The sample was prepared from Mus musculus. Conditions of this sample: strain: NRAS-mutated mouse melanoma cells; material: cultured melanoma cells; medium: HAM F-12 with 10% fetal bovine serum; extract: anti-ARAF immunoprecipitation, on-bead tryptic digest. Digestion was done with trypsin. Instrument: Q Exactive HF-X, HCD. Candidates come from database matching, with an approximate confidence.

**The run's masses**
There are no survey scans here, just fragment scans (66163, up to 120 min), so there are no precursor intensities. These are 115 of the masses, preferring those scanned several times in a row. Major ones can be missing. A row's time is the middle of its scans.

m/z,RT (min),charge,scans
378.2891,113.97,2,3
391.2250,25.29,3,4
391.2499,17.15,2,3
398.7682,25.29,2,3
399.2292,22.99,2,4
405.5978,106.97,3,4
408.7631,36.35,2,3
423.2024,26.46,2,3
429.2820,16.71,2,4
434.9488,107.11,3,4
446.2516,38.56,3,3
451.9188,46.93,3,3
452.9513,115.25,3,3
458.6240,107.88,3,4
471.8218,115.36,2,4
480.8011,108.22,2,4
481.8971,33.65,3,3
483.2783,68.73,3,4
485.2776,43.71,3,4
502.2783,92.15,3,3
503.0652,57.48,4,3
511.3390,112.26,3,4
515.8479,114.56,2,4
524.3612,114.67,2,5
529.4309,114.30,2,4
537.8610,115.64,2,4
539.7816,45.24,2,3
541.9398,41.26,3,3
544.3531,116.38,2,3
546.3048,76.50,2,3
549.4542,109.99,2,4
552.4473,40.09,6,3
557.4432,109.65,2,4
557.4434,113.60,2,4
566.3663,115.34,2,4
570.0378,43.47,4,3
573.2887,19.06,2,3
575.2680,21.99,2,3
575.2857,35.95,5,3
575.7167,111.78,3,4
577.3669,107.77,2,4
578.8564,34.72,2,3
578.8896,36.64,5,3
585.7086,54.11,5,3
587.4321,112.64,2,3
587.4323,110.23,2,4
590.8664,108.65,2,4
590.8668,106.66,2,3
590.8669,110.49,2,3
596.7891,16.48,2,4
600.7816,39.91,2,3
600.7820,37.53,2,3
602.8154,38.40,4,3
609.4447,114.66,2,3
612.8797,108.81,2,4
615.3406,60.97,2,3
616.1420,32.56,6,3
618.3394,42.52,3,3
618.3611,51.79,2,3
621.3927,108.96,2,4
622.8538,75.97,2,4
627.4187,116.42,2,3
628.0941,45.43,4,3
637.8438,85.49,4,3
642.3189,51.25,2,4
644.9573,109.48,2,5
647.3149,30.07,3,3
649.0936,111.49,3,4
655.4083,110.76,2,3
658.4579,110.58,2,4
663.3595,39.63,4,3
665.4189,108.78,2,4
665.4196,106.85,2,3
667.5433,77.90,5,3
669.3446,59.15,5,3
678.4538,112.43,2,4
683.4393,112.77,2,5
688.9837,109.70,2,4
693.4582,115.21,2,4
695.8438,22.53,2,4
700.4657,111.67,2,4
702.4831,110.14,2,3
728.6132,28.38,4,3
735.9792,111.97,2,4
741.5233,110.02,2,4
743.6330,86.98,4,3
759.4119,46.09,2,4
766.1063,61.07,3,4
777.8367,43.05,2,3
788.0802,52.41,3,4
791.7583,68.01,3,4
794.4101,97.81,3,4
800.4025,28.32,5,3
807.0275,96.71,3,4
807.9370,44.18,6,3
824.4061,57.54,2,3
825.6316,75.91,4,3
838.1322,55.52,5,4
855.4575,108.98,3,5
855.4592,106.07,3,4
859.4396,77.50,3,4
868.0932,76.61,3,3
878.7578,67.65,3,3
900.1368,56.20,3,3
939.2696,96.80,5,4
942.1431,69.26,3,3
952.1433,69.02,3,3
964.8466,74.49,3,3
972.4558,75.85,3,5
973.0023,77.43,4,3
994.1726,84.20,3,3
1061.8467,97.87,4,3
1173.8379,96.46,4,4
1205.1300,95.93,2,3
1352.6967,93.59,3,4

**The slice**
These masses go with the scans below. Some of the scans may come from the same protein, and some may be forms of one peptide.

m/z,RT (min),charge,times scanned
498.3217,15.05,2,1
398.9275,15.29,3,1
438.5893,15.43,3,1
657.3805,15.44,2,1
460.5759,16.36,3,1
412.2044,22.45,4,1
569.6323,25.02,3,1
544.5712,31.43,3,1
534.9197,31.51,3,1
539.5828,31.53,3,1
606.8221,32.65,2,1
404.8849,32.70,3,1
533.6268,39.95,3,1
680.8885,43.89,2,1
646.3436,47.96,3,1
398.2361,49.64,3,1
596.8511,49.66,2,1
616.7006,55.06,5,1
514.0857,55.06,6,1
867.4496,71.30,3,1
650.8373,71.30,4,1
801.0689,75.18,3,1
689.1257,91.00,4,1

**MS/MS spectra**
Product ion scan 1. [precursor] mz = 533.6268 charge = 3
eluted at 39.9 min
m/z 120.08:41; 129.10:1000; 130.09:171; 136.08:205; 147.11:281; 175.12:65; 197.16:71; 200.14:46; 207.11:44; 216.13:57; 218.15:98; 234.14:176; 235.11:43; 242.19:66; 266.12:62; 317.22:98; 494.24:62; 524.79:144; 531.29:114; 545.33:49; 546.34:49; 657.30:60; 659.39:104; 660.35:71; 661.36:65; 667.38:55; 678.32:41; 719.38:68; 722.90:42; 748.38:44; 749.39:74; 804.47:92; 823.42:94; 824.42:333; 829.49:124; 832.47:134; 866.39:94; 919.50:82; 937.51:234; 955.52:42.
Assignments:
- 136.08: immonium Y
- 175.12: y1+
- 266.12: b2+
- 494.24: b4+
- 531.29: y4+
- 657.30: b5+
- 659.39: y5+
- 667.38: y11++
- 722.90: y12-NH3++
- 829.49: y7+
Leading candidate: HQVEYLGLKENIR (0.99)
From: Unconventional myosin-Ie (Myo1e, E9Q634)
Probably co-isolated: KLYDIDVAK (2+), giving y1+ 147.11, y2+ 218.15, b2+ 242.19, y3+ 317.22, y5+ 545.33, b6+ 748.38, y7+ 823.42

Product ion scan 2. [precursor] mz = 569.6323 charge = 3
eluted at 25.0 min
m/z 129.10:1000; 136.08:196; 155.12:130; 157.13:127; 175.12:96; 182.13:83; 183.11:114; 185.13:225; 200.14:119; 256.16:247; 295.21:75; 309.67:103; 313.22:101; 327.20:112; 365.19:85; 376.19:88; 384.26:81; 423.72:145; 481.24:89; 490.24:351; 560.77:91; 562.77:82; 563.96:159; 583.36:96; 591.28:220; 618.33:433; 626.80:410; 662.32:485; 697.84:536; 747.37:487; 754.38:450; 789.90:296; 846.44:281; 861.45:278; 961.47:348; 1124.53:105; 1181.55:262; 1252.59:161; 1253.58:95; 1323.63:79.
Assignments:
- 136.08: immonium Y
- 157.13: internal AL-CO
- 175.12: y1+
- 182.13: b2-H2O+
- 183.11: b2-NH3+
- 185.13: internal AL
- 200.14: b2+
- 256.16: internal ALA
- 295.21: b3-H2O+
- 309.67: y5++
- 313.22: b3+
- 327.20: internal ALAA
- 365.19: y6-H2O++
- 376.19: y3+
- 384.26: b4+
- 423.72: y7++
- 481.24: y8++
- 490.24: y4+
- 562.77: y9++
- 563.96: precursor-NH3+++
- 583.36: b7+
- 591.28: y10++
- 618.33: y5+
- 626.80: y11++
- 662.32: y12++
- 697.84: y13++
- 747.37: y6+
- 754.38: y14++
- 789.90: y15++
- 846.44: y7+
- 861.45: b9+
- 961.47: y8+
- 1124.53: y9+
- 1181.55: y10+
- 1252.59: y11+
- 1323.63: y12+
Leading candidate: KALAAAGYDVEKNNSR (0.99)
From: Histone H1.2 (H1-2, P15864) (or a close relative)

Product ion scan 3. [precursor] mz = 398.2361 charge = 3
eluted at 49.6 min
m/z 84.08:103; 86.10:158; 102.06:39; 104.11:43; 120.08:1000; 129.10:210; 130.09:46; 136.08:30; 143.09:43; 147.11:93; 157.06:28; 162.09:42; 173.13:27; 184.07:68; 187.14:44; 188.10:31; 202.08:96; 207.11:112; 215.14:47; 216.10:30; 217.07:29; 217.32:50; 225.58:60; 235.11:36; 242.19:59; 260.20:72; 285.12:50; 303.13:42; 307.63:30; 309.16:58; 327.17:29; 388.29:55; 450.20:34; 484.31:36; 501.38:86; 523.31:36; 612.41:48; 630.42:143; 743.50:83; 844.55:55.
Assignments:
- 84.08: immonium K-NH3
- 86.10: immonium L/I
- 102.06: immonium E
- 120.08: immonium F
- 129.10: y1-H2O+
- 130.09: y1-NH3+
- 147.11: y1+
- 184.07: internal SN-H2O
- 187.14: internal TL-CO
- 188.10: internal NT-CO
- 202.08: internal SN
- 207.11: a2+
- 215.14: internal TL
- 216.10: internal NT
- 235.11: b2+
- 242.19: y2-H2O+
- 260.20: y2+
- 285.12: internal SNT-H2O
- 303.13: internal SNT
- 388.29: y3+
- 450.20: b4+
- 484.31: internal LELK
- 501.38: y4+
- 523.31: y9++
- 612.41: y5-H2O+
- 630.42: y5+
- 743.50: y6+
- 844.55: y7+
Leading candidate: FSNTLELKLK (0.99)
From: Unconventional myosin-Ie (Myo1e, E9Q634)

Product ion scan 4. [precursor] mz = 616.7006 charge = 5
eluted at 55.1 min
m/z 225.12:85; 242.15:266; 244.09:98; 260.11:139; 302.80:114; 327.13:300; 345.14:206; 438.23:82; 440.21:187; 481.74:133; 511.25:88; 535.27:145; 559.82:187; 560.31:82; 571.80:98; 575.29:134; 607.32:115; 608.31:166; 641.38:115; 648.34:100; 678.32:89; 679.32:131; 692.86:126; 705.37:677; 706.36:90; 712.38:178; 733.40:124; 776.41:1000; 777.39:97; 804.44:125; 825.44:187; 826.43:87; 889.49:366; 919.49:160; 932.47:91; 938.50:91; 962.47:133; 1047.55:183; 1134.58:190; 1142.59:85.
Assignments:
- 225.12: b2-NH3+
- 242.15: b2+
- 438.23: y4+
- 571.80: y10++
- 575.29: y5+
- 692.86: y12++
- 777.39: y13-NH3++
- 825.44: y7+
- 1142.59: y10+
Leading candidate: LQMQIGSHEHFNSWNQGFIIHHYAGK (0.60)
From: Unconventional myosin-Ie (Myo1e, E9Q634), if the peptide is right

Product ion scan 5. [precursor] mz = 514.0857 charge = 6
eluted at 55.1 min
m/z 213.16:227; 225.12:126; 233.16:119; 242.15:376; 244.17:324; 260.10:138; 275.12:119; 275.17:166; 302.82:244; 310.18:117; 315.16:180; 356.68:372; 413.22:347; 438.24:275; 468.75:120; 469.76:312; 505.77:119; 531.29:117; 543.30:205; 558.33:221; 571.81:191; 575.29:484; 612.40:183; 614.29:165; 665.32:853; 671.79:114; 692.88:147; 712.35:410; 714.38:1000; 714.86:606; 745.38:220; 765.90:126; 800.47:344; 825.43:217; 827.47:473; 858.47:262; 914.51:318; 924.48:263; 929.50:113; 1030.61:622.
Assignments:
- 225.12: b2-NH3+
- 242.15: b2+
- 275.17: y3+
- 356.68: y6++
- 413.22: y7++
- 438.24: y4+
- 469.76: y8++
- 543.30: y9++
- 571.81: y10++
- 575.29: y5+
- 712.35: y6+
- 825.43: y7+
Leading candidate: LQMQIGSHEHFNSWNQGFIIHHYAGK (0.90)
From: Unconventional myosin-Ie (Myo1e, E9Q634)

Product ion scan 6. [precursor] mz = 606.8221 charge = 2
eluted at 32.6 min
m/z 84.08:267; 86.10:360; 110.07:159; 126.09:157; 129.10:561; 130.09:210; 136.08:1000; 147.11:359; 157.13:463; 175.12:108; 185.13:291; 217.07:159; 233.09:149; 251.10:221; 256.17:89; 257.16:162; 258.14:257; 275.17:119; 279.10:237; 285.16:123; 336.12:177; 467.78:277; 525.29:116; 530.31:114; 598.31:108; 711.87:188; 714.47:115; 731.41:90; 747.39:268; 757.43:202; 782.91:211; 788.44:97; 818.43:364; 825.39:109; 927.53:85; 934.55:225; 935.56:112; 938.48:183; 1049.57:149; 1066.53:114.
Assignments:
- 84.08: immonium K-NH3
- 86.10: immonium L/I
- 129.10: y1-H2O+
- 130.09: y1-NH3+
- 136.08: immonium Y
- 147.11: y1+
- 251.10: a2+
- 257.16: y2-H2O+
- 258.14: y2-NH3+
- 275.17: y2+
- 279.10: b2+
- 336.12: b3+
- 467.78: y8++
- 525.29: y9++
- 598.31: precursor-NH3++
- 825.39: b7+
- 934.55: y8+
- 938.48: b8+
- 1049.57: y9+
- 1066.53: b9+
Leading candidate: YDGYARVIQK (0.99)
From: Unconventional myosin-Ie (Myo1e, E9Q634)

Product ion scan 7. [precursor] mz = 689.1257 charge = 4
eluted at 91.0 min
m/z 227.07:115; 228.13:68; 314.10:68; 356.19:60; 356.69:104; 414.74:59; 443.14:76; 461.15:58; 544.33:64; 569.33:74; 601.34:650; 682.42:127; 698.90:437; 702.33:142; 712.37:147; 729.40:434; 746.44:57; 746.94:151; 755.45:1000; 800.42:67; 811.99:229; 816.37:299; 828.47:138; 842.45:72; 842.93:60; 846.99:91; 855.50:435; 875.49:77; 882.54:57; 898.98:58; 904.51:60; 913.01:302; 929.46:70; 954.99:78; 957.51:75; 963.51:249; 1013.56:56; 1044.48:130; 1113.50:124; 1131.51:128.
Assignments:
- 227.07: b2-H2O+
- 228.13: internal LN
- 314.10: b3-H2O+
- 356.19: y7-H2O++
- 356.69: y7-NH3++
- 414.74: y8++
- 443.14: b4-H2O+
- 461.15: b4+
- 544.33: y5+
- 601.34: y6+
- 698.90: y13++
- 702.33: b6+
- 712.37: y7-NH3+
- 729.40: y7+
- 746.44: y14-H2O++
- 746.94: y14-NH3++
- 755.45: y14++
- 811.99: y15++
- 816.37: b7+
- 828.47: y8+
- 842.45: b15++
- 846.99: y16-NH3++
- 855.50: y16++
- 875.49: y24+++
- 898.98: b16++
- 904.51: y17-NH3++
- 913.01: y17++
- 929.46: b8+
- 954.99: b17-NH3++
- 957.51: y9+
- 963.51: b17++
- 1044.48: b9+
- 1113.50: b10-H2O+
- 1131.51: b10+
Leading candidate: [Acetyl]-SDSEKLNLDSIIGRLLEVQGSRPGK (0.99)
From: Serine/threonine-protein phosphatase PP1-alpha catalytic subunit (Ppp1ca, P62137)

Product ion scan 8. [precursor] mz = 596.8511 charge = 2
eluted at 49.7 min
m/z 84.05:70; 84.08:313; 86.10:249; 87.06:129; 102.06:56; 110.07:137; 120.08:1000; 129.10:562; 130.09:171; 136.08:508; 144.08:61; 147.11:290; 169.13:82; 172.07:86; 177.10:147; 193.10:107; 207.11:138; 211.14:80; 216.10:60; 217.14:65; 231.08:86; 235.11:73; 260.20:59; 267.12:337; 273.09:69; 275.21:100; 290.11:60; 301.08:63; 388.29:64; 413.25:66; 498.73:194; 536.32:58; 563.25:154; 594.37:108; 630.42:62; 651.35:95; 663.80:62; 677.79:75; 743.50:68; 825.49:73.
The same neutral mass as scan 3, at another charge and at about the same time. Shared peaks include scan 3's b2+, y1+, y2+, y3+, y5+ and y6+.
Assignments:
- 84.05: immonium E-H2O
- 84.08: immonium K-NH3
- 86.10: immonium L/I
- 87.06: immonium N
- 102.06: immonium E
- 120.08: immonium F
- 129.10: y1-H2O+
- 130.09: y1-NH3+
- 147.11: y1+
- 207.11: a2+
- 235.11: b2+
- 260.20: y2+
- 388.29: y3+
- 630.42: y5+
- 743.50: y6+
Leading candidate: FSNTLELKLK (0.99)
From: Unconventional myosin-Ie (Myo1e, E9Q634)

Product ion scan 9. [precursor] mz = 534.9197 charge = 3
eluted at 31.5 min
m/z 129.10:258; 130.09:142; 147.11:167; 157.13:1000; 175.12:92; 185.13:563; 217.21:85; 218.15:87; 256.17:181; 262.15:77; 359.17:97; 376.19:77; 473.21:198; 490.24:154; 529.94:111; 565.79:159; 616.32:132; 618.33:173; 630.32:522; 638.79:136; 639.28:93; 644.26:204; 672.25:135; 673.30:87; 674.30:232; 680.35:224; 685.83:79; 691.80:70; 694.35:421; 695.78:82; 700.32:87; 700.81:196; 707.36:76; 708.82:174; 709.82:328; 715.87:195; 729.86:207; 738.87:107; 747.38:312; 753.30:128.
Relative to scan 2, this peptide measures about 104.14 Da lighter. Recurring here: that scan's y1+, y3+ and y4+.
Assignments:
- 157.13: a2+
- 175.12: y1+
- 185.13: b2+
- 256.17: b3+
- 262.15: y2+
- 359.17: y3-NH3+
- 376.19: y3+
- 473.21: y4-NH3+
- 490.24: y4+
- 674.30: y12++
- 700.81: y13-H2O++
- 709.82: y13++
Leading candidate: ALAAAGYDVEKNNSR plus an aluminium ion in place of three protons (+23.958 Da), site not determined (0.90)
From: Histone H1.2 (H1-2, P15864) (or a close relative)

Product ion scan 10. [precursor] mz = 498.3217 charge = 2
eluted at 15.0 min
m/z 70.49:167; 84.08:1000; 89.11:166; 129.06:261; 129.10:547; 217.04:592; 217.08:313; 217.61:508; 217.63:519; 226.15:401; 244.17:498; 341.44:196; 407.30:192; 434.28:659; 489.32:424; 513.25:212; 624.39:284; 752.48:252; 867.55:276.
Assignments:
- 84.08: immonium K-NH3
- 129.10: y1-H2O+
- 226.15: b2+
- 244.17: y2+
- 434.28: y9++
- 489.32: precursor-H2O++
- 624.39: b7+
- 752.48: b8+
- 867.55: y9+
Leading candidate: KPAGAAKKPK (0.80)
From: Histone H1.2 (H1-2, P15864) (or a close relative), if the peptide is right

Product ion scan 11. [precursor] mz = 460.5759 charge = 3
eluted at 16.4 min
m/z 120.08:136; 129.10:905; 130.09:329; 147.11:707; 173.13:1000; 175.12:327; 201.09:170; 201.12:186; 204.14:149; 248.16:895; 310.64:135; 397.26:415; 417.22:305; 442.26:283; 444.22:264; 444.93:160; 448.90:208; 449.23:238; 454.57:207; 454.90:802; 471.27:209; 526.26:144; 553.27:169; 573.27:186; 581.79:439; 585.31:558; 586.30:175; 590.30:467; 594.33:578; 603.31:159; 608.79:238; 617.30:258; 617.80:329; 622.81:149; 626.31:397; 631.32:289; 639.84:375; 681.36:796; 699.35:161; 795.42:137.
Assignments:
- 120.08: immonium F
- 129.10: y1-H2O+
- 130.09: y1-NH3+
- 147.11: y1+
- 173.13: a2+
- 201.12: b2+
- 204.14: y2+
- 454.57: precursor-H2O+++
- 454.90: precursor-NH3+++
- 471.27: b4+
- 581.79: y10-NH3++
- 585.31: b5+
- 590.30: y10++
- 594.33: y5+
- 608.79: b11-NH3++
- 617.30: b11++
- 617.80: b11++ 13C
- 631.32: y11-NH3++
- 639.84: y11++
- 681.36: y6+
- 699.35: b6+
- 795.42: y7+
Leading candidate: TVRNNNSSRFGK (0.99)
From: Unconventional myosin-Ie (Myo1e, E9Q634) (or a close relative)

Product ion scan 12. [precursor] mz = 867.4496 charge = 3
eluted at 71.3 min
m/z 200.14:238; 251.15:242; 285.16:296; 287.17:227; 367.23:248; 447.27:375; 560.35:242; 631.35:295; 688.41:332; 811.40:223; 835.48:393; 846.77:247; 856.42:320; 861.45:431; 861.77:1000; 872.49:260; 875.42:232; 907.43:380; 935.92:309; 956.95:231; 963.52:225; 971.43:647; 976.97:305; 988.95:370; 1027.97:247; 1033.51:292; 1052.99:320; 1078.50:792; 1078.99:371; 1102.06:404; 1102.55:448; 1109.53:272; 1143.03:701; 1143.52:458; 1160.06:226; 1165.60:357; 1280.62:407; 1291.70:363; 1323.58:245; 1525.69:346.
Assignments:
- 251.15: internal LH
- 285.16: b3+
- 447.27: y4+
- 560.35: y5+
- 631.35: b6-NH3+
- 688.41: y6+
- 835.48: y7+
- 856.42: y15++
- 861.45: precursor-H2O+++
- 861.77: precursor-NH3+++
- 872.49: b8-NH3+
- 956.95: b17++
- 963.52: y8+
- 976.97: y17++
- 1033.51: y18++
- 1102.06: y19++
- 1165.60: y10+
- 1280.62: y11+
- 1525.69: y13+
Leading candidate: QGVLHLLQSVNMDSDQFQLGRSK (0.99)
From: Unconventional myosin-Ie (Myo1e, E9Q634)

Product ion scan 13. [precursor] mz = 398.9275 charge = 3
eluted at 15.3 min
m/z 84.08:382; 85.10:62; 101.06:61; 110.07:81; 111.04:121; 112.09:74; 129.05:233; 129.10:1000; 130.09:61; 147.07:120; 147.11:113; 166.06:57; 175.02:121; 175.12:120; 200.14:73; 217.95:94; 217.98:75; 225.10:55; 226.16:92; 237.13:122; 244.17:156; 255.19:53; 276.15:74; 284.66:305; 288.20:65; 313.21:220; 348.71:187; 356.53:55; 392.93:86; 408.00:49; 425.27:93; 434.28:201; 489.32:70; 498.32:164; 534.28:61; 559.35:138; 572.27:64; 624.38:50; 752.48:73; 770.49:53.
Assignments:
- 84.08: immonium K-NH3
- 129.10: y1-H2O+
- 130.09: y1-NH3+
- 147.11: y1+
- 200.14: b2+
- 226.16: y2-H2O+
- 244.17: y2+
- 313.21: y6-NH3++
- 392.93: precursor-H2O+++
- 434.28: y9++
- 498.32: y10++
- 624.38: b7+
- 770.49: y8+
Leading candidate: AKKPAGAAKKPK (0.99)
From: Histone H1.2 (H1-2, P15864) (or a close relative)

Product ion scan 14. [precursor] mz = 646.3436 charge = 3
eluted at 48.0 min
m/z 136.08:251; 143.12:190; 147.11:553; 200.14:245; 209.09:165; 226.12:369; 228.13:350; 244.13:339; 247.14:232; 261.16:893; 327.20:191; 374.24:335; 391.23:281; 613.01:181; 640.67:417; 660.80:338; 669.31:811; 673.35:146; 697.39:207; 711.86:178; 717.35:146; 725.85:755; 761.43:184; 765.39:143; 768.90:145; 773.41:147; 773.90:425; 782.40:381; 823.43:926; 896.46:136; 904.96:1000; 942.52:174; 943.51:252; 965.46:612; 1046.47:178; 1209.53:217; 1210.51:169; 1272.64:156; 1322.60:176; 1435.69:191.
Assignments:
- 136.08: immonium Y
- 147.11: y1+
- 200.14: internal VQ-CO
- 228.13: internal VQ
- 244.13: y2-NH3+
- 261.16: y2+
- 374.24: y3+
- 391.23: b3+
- 640.67: precursor-NH3+++
- 660.80: b11-NH3++
- 669.31: b11++
- 717.35: b12-NH3++
- 725.85: b12++
- 765.39: y13-NH3++
- 773.90: y13++
- 782.40: b13++
- 823.43: y14++
- 896.46: y15-NH3++
- 904.96: y15++
Leading candidate: KYVQMREEASDLLLNK (0.99)
From: Unconventional myosin-Ie (Myo1e, E9Q634)

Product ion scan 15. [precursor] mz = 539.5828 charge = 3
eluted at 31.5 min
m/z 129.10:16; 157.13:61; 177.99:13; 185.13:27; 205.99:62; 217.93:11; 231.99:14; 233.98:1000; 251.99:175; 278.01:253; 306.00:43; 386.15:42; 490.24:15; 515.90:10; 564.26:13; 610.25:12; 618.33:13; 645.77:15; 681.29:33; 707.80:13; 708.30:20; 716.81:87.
Assignments:
- 157.13: a2+
- 185.13: b2+
- 490.24: y4+
- 515.90: y14+++
- 564.26: b11++
- 610.25: y10++
- 618.33: b7+
- 645.77: y11++
- 681.29: y12++
- 707.80: y13-H2O++
- 708.30: y13-H2O++ 13C
- 716.81: y13++
Leading candidate: ALAAAGYDVEKNNSR plus a calcium ion in place of two protons (+37.947 Da), site not determined (0.40)
From: Histone H1.2 (H1-2, P15864) (or a close relative), if the peptide is right

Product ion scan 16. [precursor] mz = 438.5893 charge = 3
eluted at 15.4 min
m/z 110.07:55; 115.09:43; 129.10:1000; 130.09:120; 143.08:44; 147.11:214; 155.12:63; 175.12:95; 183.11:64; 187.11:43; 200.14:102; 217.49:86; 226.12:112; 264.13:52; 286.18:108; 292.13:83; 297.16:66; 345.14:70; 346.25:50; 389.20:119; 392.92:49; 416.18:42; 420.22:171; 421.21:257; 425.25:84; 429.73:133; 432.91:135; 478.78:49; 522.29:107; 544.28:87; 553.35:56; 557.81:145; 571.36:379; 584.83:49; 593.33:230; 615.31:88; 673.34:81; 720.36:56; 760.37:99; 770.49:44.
Assignments:
- 129.10: y1-H2O+
- 130.09: y1-NH3+
- 147.11: y1+
- 183.11: b2-NH3+
- 200.14: b2+
- 286.18: y5++
- 297.16: internal PQA
- 345.14: internal ASGE
- 346.25: y3+
- 425.25: internal AKPQ
- 432.91: precursor-NH3+++
- 478.78: y9++
- 522.29: y10++
- 544.28: b6+
- 557.81: y11++
- 571.36: y5+
- 584.83: y12-NH3++
- 593.33: y12++
- 615.31: b7+
- 770.49: y7+
Leading candidate: KAASGEAKPQAKK (0.99)
From: Histone H1.2 (H1-2, P15864)

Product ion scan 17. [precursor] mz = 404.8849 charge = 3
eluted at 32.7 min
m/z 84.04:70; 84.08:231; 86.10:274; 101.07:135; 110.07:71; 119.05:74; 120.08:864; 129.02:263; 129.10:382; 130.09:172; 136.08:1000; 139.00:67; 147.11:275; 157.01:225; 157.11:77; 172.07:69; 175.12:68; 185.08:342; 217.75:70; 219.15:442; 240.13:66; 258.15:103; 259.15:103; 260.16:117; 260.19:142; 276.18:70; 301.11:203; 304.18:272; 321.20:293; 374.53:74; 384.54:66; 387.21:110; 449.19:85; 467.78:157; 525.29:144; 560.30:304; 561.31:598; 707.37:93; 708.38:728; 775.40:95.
The same neutral mass as scan 6, at another charge and at about the same time. The peaks in common include that scan's y1+, y8++ and y9++.
Assignments:
- 84.04: immonium Q-NH3
- 84.08: immonium K-NH3
- 86.10: immonium L/I
- 101.07: immonium Q
- 129.10: y1-H2O+
- 130.09: y1-NH3+
- 136.08: immonium Y
- 147.11: y1+
- 258.15: y2-NH3+
- 467.78: y8++
- 525.29: y9++
Leading candidate: YDGYARVIQK (0.90)
From: Unconventional myosin-Ie (Myo1e, E9Q634)

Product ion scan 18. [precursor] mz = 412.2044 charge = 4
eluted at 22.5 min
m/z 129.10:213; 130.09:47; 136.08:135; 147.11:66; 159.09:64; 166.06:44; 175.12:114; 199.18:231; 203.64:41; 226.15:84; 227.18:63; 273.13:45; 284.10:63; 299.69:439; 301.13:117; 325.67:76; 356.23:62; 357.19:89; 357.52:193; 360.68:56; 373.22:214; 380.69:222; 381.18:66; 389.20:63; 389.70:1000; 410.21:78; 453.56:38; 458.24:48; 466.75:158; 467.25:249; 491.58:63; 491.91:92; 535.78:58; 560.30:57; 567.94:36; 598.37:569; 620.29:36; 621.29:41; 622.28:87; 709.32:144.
Assignments:
- 129.10: y1-H2O+
- 130.09: y1-NH3+
- 136.08: immonium Y
- 147.11: y1+
- 159.09: immonium W
Leading candidate: GAYRYHWQSHNVK (0.60)
From: Unconventional myosin-Ie (Myo1e, E9Q634), if the peptide is right

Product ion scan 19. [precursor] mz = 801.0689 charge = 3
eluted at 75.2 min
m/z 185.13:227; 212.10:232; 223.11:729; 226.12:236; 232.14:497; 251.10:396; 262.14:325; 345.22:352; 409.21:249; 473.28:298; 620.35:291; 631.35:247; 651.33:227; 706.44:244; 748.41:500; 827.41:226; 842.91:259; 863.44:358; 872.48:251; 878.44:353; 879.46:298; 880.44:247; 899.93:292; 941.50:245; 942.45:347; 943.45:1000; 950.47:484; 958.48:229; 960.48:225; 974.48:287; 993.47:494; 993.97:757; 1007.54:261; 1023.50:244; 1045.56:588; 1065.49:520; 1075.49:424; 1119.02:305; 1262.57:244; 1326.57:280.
Assignments:
- 232.14: y2+
- 345.22: y3+
- 473.28: y4+
- 620.35: y5+
- 631.35: b6-NH3+
- 748.41: y6+
- 827.41: b15++
- 863.44: y7+
- 950.47: y8+
- 993.47: y17-H2O++
- 993.97: y17-NH3++
- 1065.49: y9+
- 1262.57: y11-CH4SO+
- 1326.57: y11+
Leading candidate: QGVLHLLQSVNM[Oxidation]DSDQFQLGR (0.90)
From: Unconventional myosin-Ie (Myo1e, E9Q634)

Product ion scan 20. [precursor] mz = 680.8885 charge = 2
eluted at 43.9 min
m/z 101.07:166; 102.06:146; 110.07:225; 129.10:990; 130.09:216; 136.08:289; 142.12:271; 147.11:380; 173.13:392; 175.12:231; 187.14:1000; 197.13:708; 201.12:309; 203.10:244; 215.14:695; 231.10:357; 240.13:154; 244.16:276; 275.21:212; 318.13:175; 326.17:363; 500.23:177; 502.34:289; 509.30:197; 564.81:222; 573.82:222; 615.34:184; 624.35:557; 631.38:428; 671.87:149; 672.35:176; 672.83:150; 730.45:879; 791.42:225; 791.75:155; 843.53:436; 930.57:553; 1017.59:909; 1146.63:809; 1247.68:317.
Assignments:
- 102.06: immonium E
- 129.10: y1-H2O+
- 130.09: y1-NH3+
- 147.11: y1+
- 173.13: internal SI-CO
- 187.14: a2+
- 197.13: b2-H2O+
- 201.12: internal SI
- 203.10: internal TE-CO
- 215.14: b2+
- 231.10: internal TE
- 275.21: y2+
- 318.13: internal TES
- 326.17: b3-H2O+
- 500.23: b5-H2O+
- 502.34: y4+
- 509.30: y9++
- 564.81: y10-H2O++
- 573.82: y10++
- 615.34: y11-H2O++
- 624.35: y11++
- 631.38: y5+
- 730.45: y6+
- 843.53: y7+
- 930.57: y8+
- 1017.59: y9+
- 1146.63: y10+
- 1247.68: y11+
Leading candidate: ITESSIVENLKK (0.99)
From: Unconventional myosin-Ie (Myo1e, E9Q634)

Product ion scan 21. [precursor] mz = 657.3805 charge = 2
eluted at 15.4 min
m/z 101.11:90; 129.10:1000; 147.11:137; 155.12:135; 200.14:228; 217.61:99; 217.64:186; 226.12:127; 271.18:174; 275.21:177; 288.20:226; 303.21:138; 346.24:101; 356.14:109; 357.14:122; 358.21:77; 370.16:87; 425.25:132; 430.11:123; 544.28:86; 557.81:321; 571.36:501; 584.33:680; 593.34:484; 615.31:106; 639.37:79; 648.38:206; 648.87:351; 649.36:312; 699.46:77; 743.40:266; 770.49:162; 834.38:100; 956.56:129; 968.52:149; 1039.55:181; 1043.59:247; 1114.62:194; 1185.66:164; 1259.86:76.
The same neutral mass as scan 16, in a different charge state and at about the same time. Recurring here: that scan's b6+, b7+, y1+, y3+, y5+, y7+, y11++ and y12++.
Assignments:
- 101.11: a1+
- 129.10: y1-H2O+
- 147.11: y1+
- 200.14: b2+
- 226.12: internal PQ
- 271.18: b3+
- 275.21: y2+
- 346.24: y3+
- 358.21: b4+
- 425.25: internal AKPQ
- 544.28: b6+
- 557.81: y11++
- 571.36: y5+
- 584.33: b12++
- 593.34: y12++
- 615.31: b7+
- 648.38: precursor-H2O++
- 648.87: precursor-NH3++
- 699.46: y6+
- 743.40: b8+
- 770.49: y7+
- 956.56: y9+
- 968.52: b10+
- 1039.55: b11+
- 1043.59: y10+
- 1114.62: y11+
- 1185.66: y12+
Leading candidate: KAASGEAKPQAKK (0.99)
From: Histone H1.2 (H1-2, P15864)

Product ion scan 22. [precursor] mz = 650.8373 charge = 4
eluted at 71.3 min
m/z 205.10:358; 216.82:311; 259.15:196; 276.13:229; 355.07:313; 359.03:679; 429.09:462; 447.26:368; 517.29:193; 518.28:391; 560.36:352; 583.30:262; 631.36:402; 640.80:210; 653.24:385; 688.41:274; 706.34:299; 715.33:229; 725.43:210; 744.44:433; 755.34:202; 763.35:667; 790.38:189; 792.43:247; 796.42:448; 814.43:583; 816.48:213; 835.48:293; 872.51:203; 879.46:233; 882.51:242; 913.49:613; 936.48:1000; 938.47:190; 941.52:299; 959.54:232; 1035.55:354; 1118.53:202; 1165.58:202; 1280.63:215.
The same neutral mass as scan 12, in a different charge state and at about the same time. Recurring here: scan 12's y4+, y5+, y6+, y7+, y10+ and y11+.
Assignments:
- 259.15: b5-H2O++
- 447.26: y4+
- 517.29: b5-H2O+
- 518.28: b5-NH3+
- 560.36: y5+
- 583.30: y10++
- 631.36: b6-NH3+
- 640.80: y11++
- 688.41: y6+
- 706.34: y12++
- 744.44: b7-NH3+
- 763.35: y13++
- 835.48: y7+
- 872.51: b8-NH3+
- 959.54: b9-NH3+
- 1165.58: y10+
- 1280.63: y11+
Leading candidate: QGVLHLLQSVNMDSDQFQLGRSK (0.90)
From: Unconventional myosin-Ie (Myo1e, E9Q634)

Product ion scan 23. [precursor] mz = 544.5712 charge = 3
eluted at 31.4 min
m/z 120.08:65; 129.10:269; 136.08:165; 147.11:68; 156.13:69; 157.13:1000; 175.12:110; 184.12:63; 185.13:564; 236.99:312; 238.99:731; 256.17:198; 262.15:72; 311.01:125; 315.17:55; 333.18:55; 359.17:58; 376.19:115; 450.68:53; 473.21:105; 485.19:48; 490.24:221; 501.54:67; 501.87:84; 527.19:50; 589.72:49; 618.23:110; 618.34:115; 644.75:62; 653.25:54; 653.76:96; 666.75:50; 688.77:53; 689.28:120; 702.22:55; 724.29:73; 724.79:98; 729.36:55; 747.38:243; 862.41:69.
Compared with scan 9, the neutral mass is about 28.95 Da heavier. Shared peaks include that scan's b2+, b3+, y1+, y2+, y3+ and y4+. Moved by the same mass, divided by the ion's charge: scan 9's y12++ to 688.77, y13++ to 724.29.
Assignments:
- 136.08: immonium Y
- 157.13: a2+
- 175.12: y1+
- 185.13: b2+
- 256.17: b3+
- 262.15: y2+
- 359.17: y3-NH3+
- 376.19: y3+
- 473.21: y4-NH3+
- 490.24: y4+
- 618.34: y5+
- 644.75: y11-NH3++
- 653.25: y11++
- 688.77: y12++
- 724.29: y13++
- 724.79: y13++ 13C
- 729.36: y6-H2O+
- 747.38: y6+
Leading candidate: ALAAAGYDVEKNNSR plus an iron(III) ion in place of three protons (+52.911 Da), site not determined (0.90)
From: Histone H1.2 (H1-2, P15864) (or a close relative)

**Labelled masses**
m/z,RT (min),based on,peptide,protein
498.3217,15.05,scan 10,KPAGAAKKPK (uncertain),"H1-2 (or a close relative), if the peptide is right"
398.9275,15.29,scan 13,AKKPAGAAKKPK,H1-2 (or a close relative)
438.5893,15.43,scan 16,KAASGEAKPQAKK,H1-2
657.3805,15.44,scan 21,KAASGEAKPQAKK,H1-2
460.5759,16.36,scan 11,TVRNNNSSRFGK,Myo1e (or a close relative)
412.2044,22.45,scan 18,GAYRYHWQSHNVK (uncertain),"Myo1e, if the peptide is right"
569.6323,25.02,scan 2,KALAAAGYDVEKNNSR,H1-2 (or a close relative)
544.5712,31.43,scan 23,"ALAAAGYDVEKNNSR plus an iron(III) ion in place of three protons (+52.911 Da), site not determined",H1-2 (or a close relative)
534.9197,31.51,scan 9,ALAAAGYDVEKNNSR + an aluminium ion in place of three protons (+23.958 Da) (site open),H1-2 (or a close relative)
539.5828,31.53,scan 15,ALAAAGYDVEKNNSR with a calcium ion in place of two protons (+37.947 Da) (unlocalised) (only a guess),"H1-2 (or a close relative), if the peptide is right"
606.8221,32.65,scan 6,YDGYARVIQK,Myo1e
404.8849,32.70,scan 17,YDGYARVIQK,Myo1e
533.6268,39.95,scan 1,HQVEYLGLKENIR,Myo1e
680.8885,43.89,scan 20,ITESSIVENLKK,Myo1e
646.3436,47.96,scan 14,KYVQMREEASDLLLNK,Myo1e
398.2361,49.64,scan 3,FSNTLELKLK,Myo1e
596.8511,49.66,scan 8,FSNTLELKLK,Myo1e
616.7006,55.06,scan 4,LQMQIGSHEHFNSWNQGFIIHHYAGK (uncertain),"Myo1e, if the peptide is right"
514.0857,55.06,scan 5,LQMQIGSHEHFNSWNQGFIIHHYAGK,Myo1e
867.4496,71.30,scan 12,QGVLHLLQSVNMDSDQFQLGRSK,Myo1e
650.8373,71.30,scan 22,QGVLHLLQSVNMDSDQFQLGRSK,Myo1e
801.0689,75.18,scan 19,QGVLHLLQSVNM[Oxidation]DSDQFQLGR,Myo1e
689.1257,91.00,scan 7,[Acetyl]-SDSEKLNLDSIIGRLLEVQGSRPGK,Ppp1ca

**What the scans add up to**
- Scans 1, 3, 5, 6, 8, 11, 12, 14, 17, 19, 20 and 22: 9 peptides of Unconventional myosin-Ie (Myo1e, E9Q634). These scans cover residues 30-41, 161-172, 485-510, 605-617, 653-675, 695-704, 714-729 and 873-882 of its 1107 residues. 1 of the peptides could also come from a close relative. Scans 4 and 18 may belong here too.
- Scans 2, 9, 13, 16, 21 and 23: 4 peptides of Histone H1.2 (H1-2, P15864). These scans cover residues 64-79, 110-122 and 128-139 of its 212 residues. 3 of the peptides could also come from a close relative. Scans 10 and 15 may belong here too.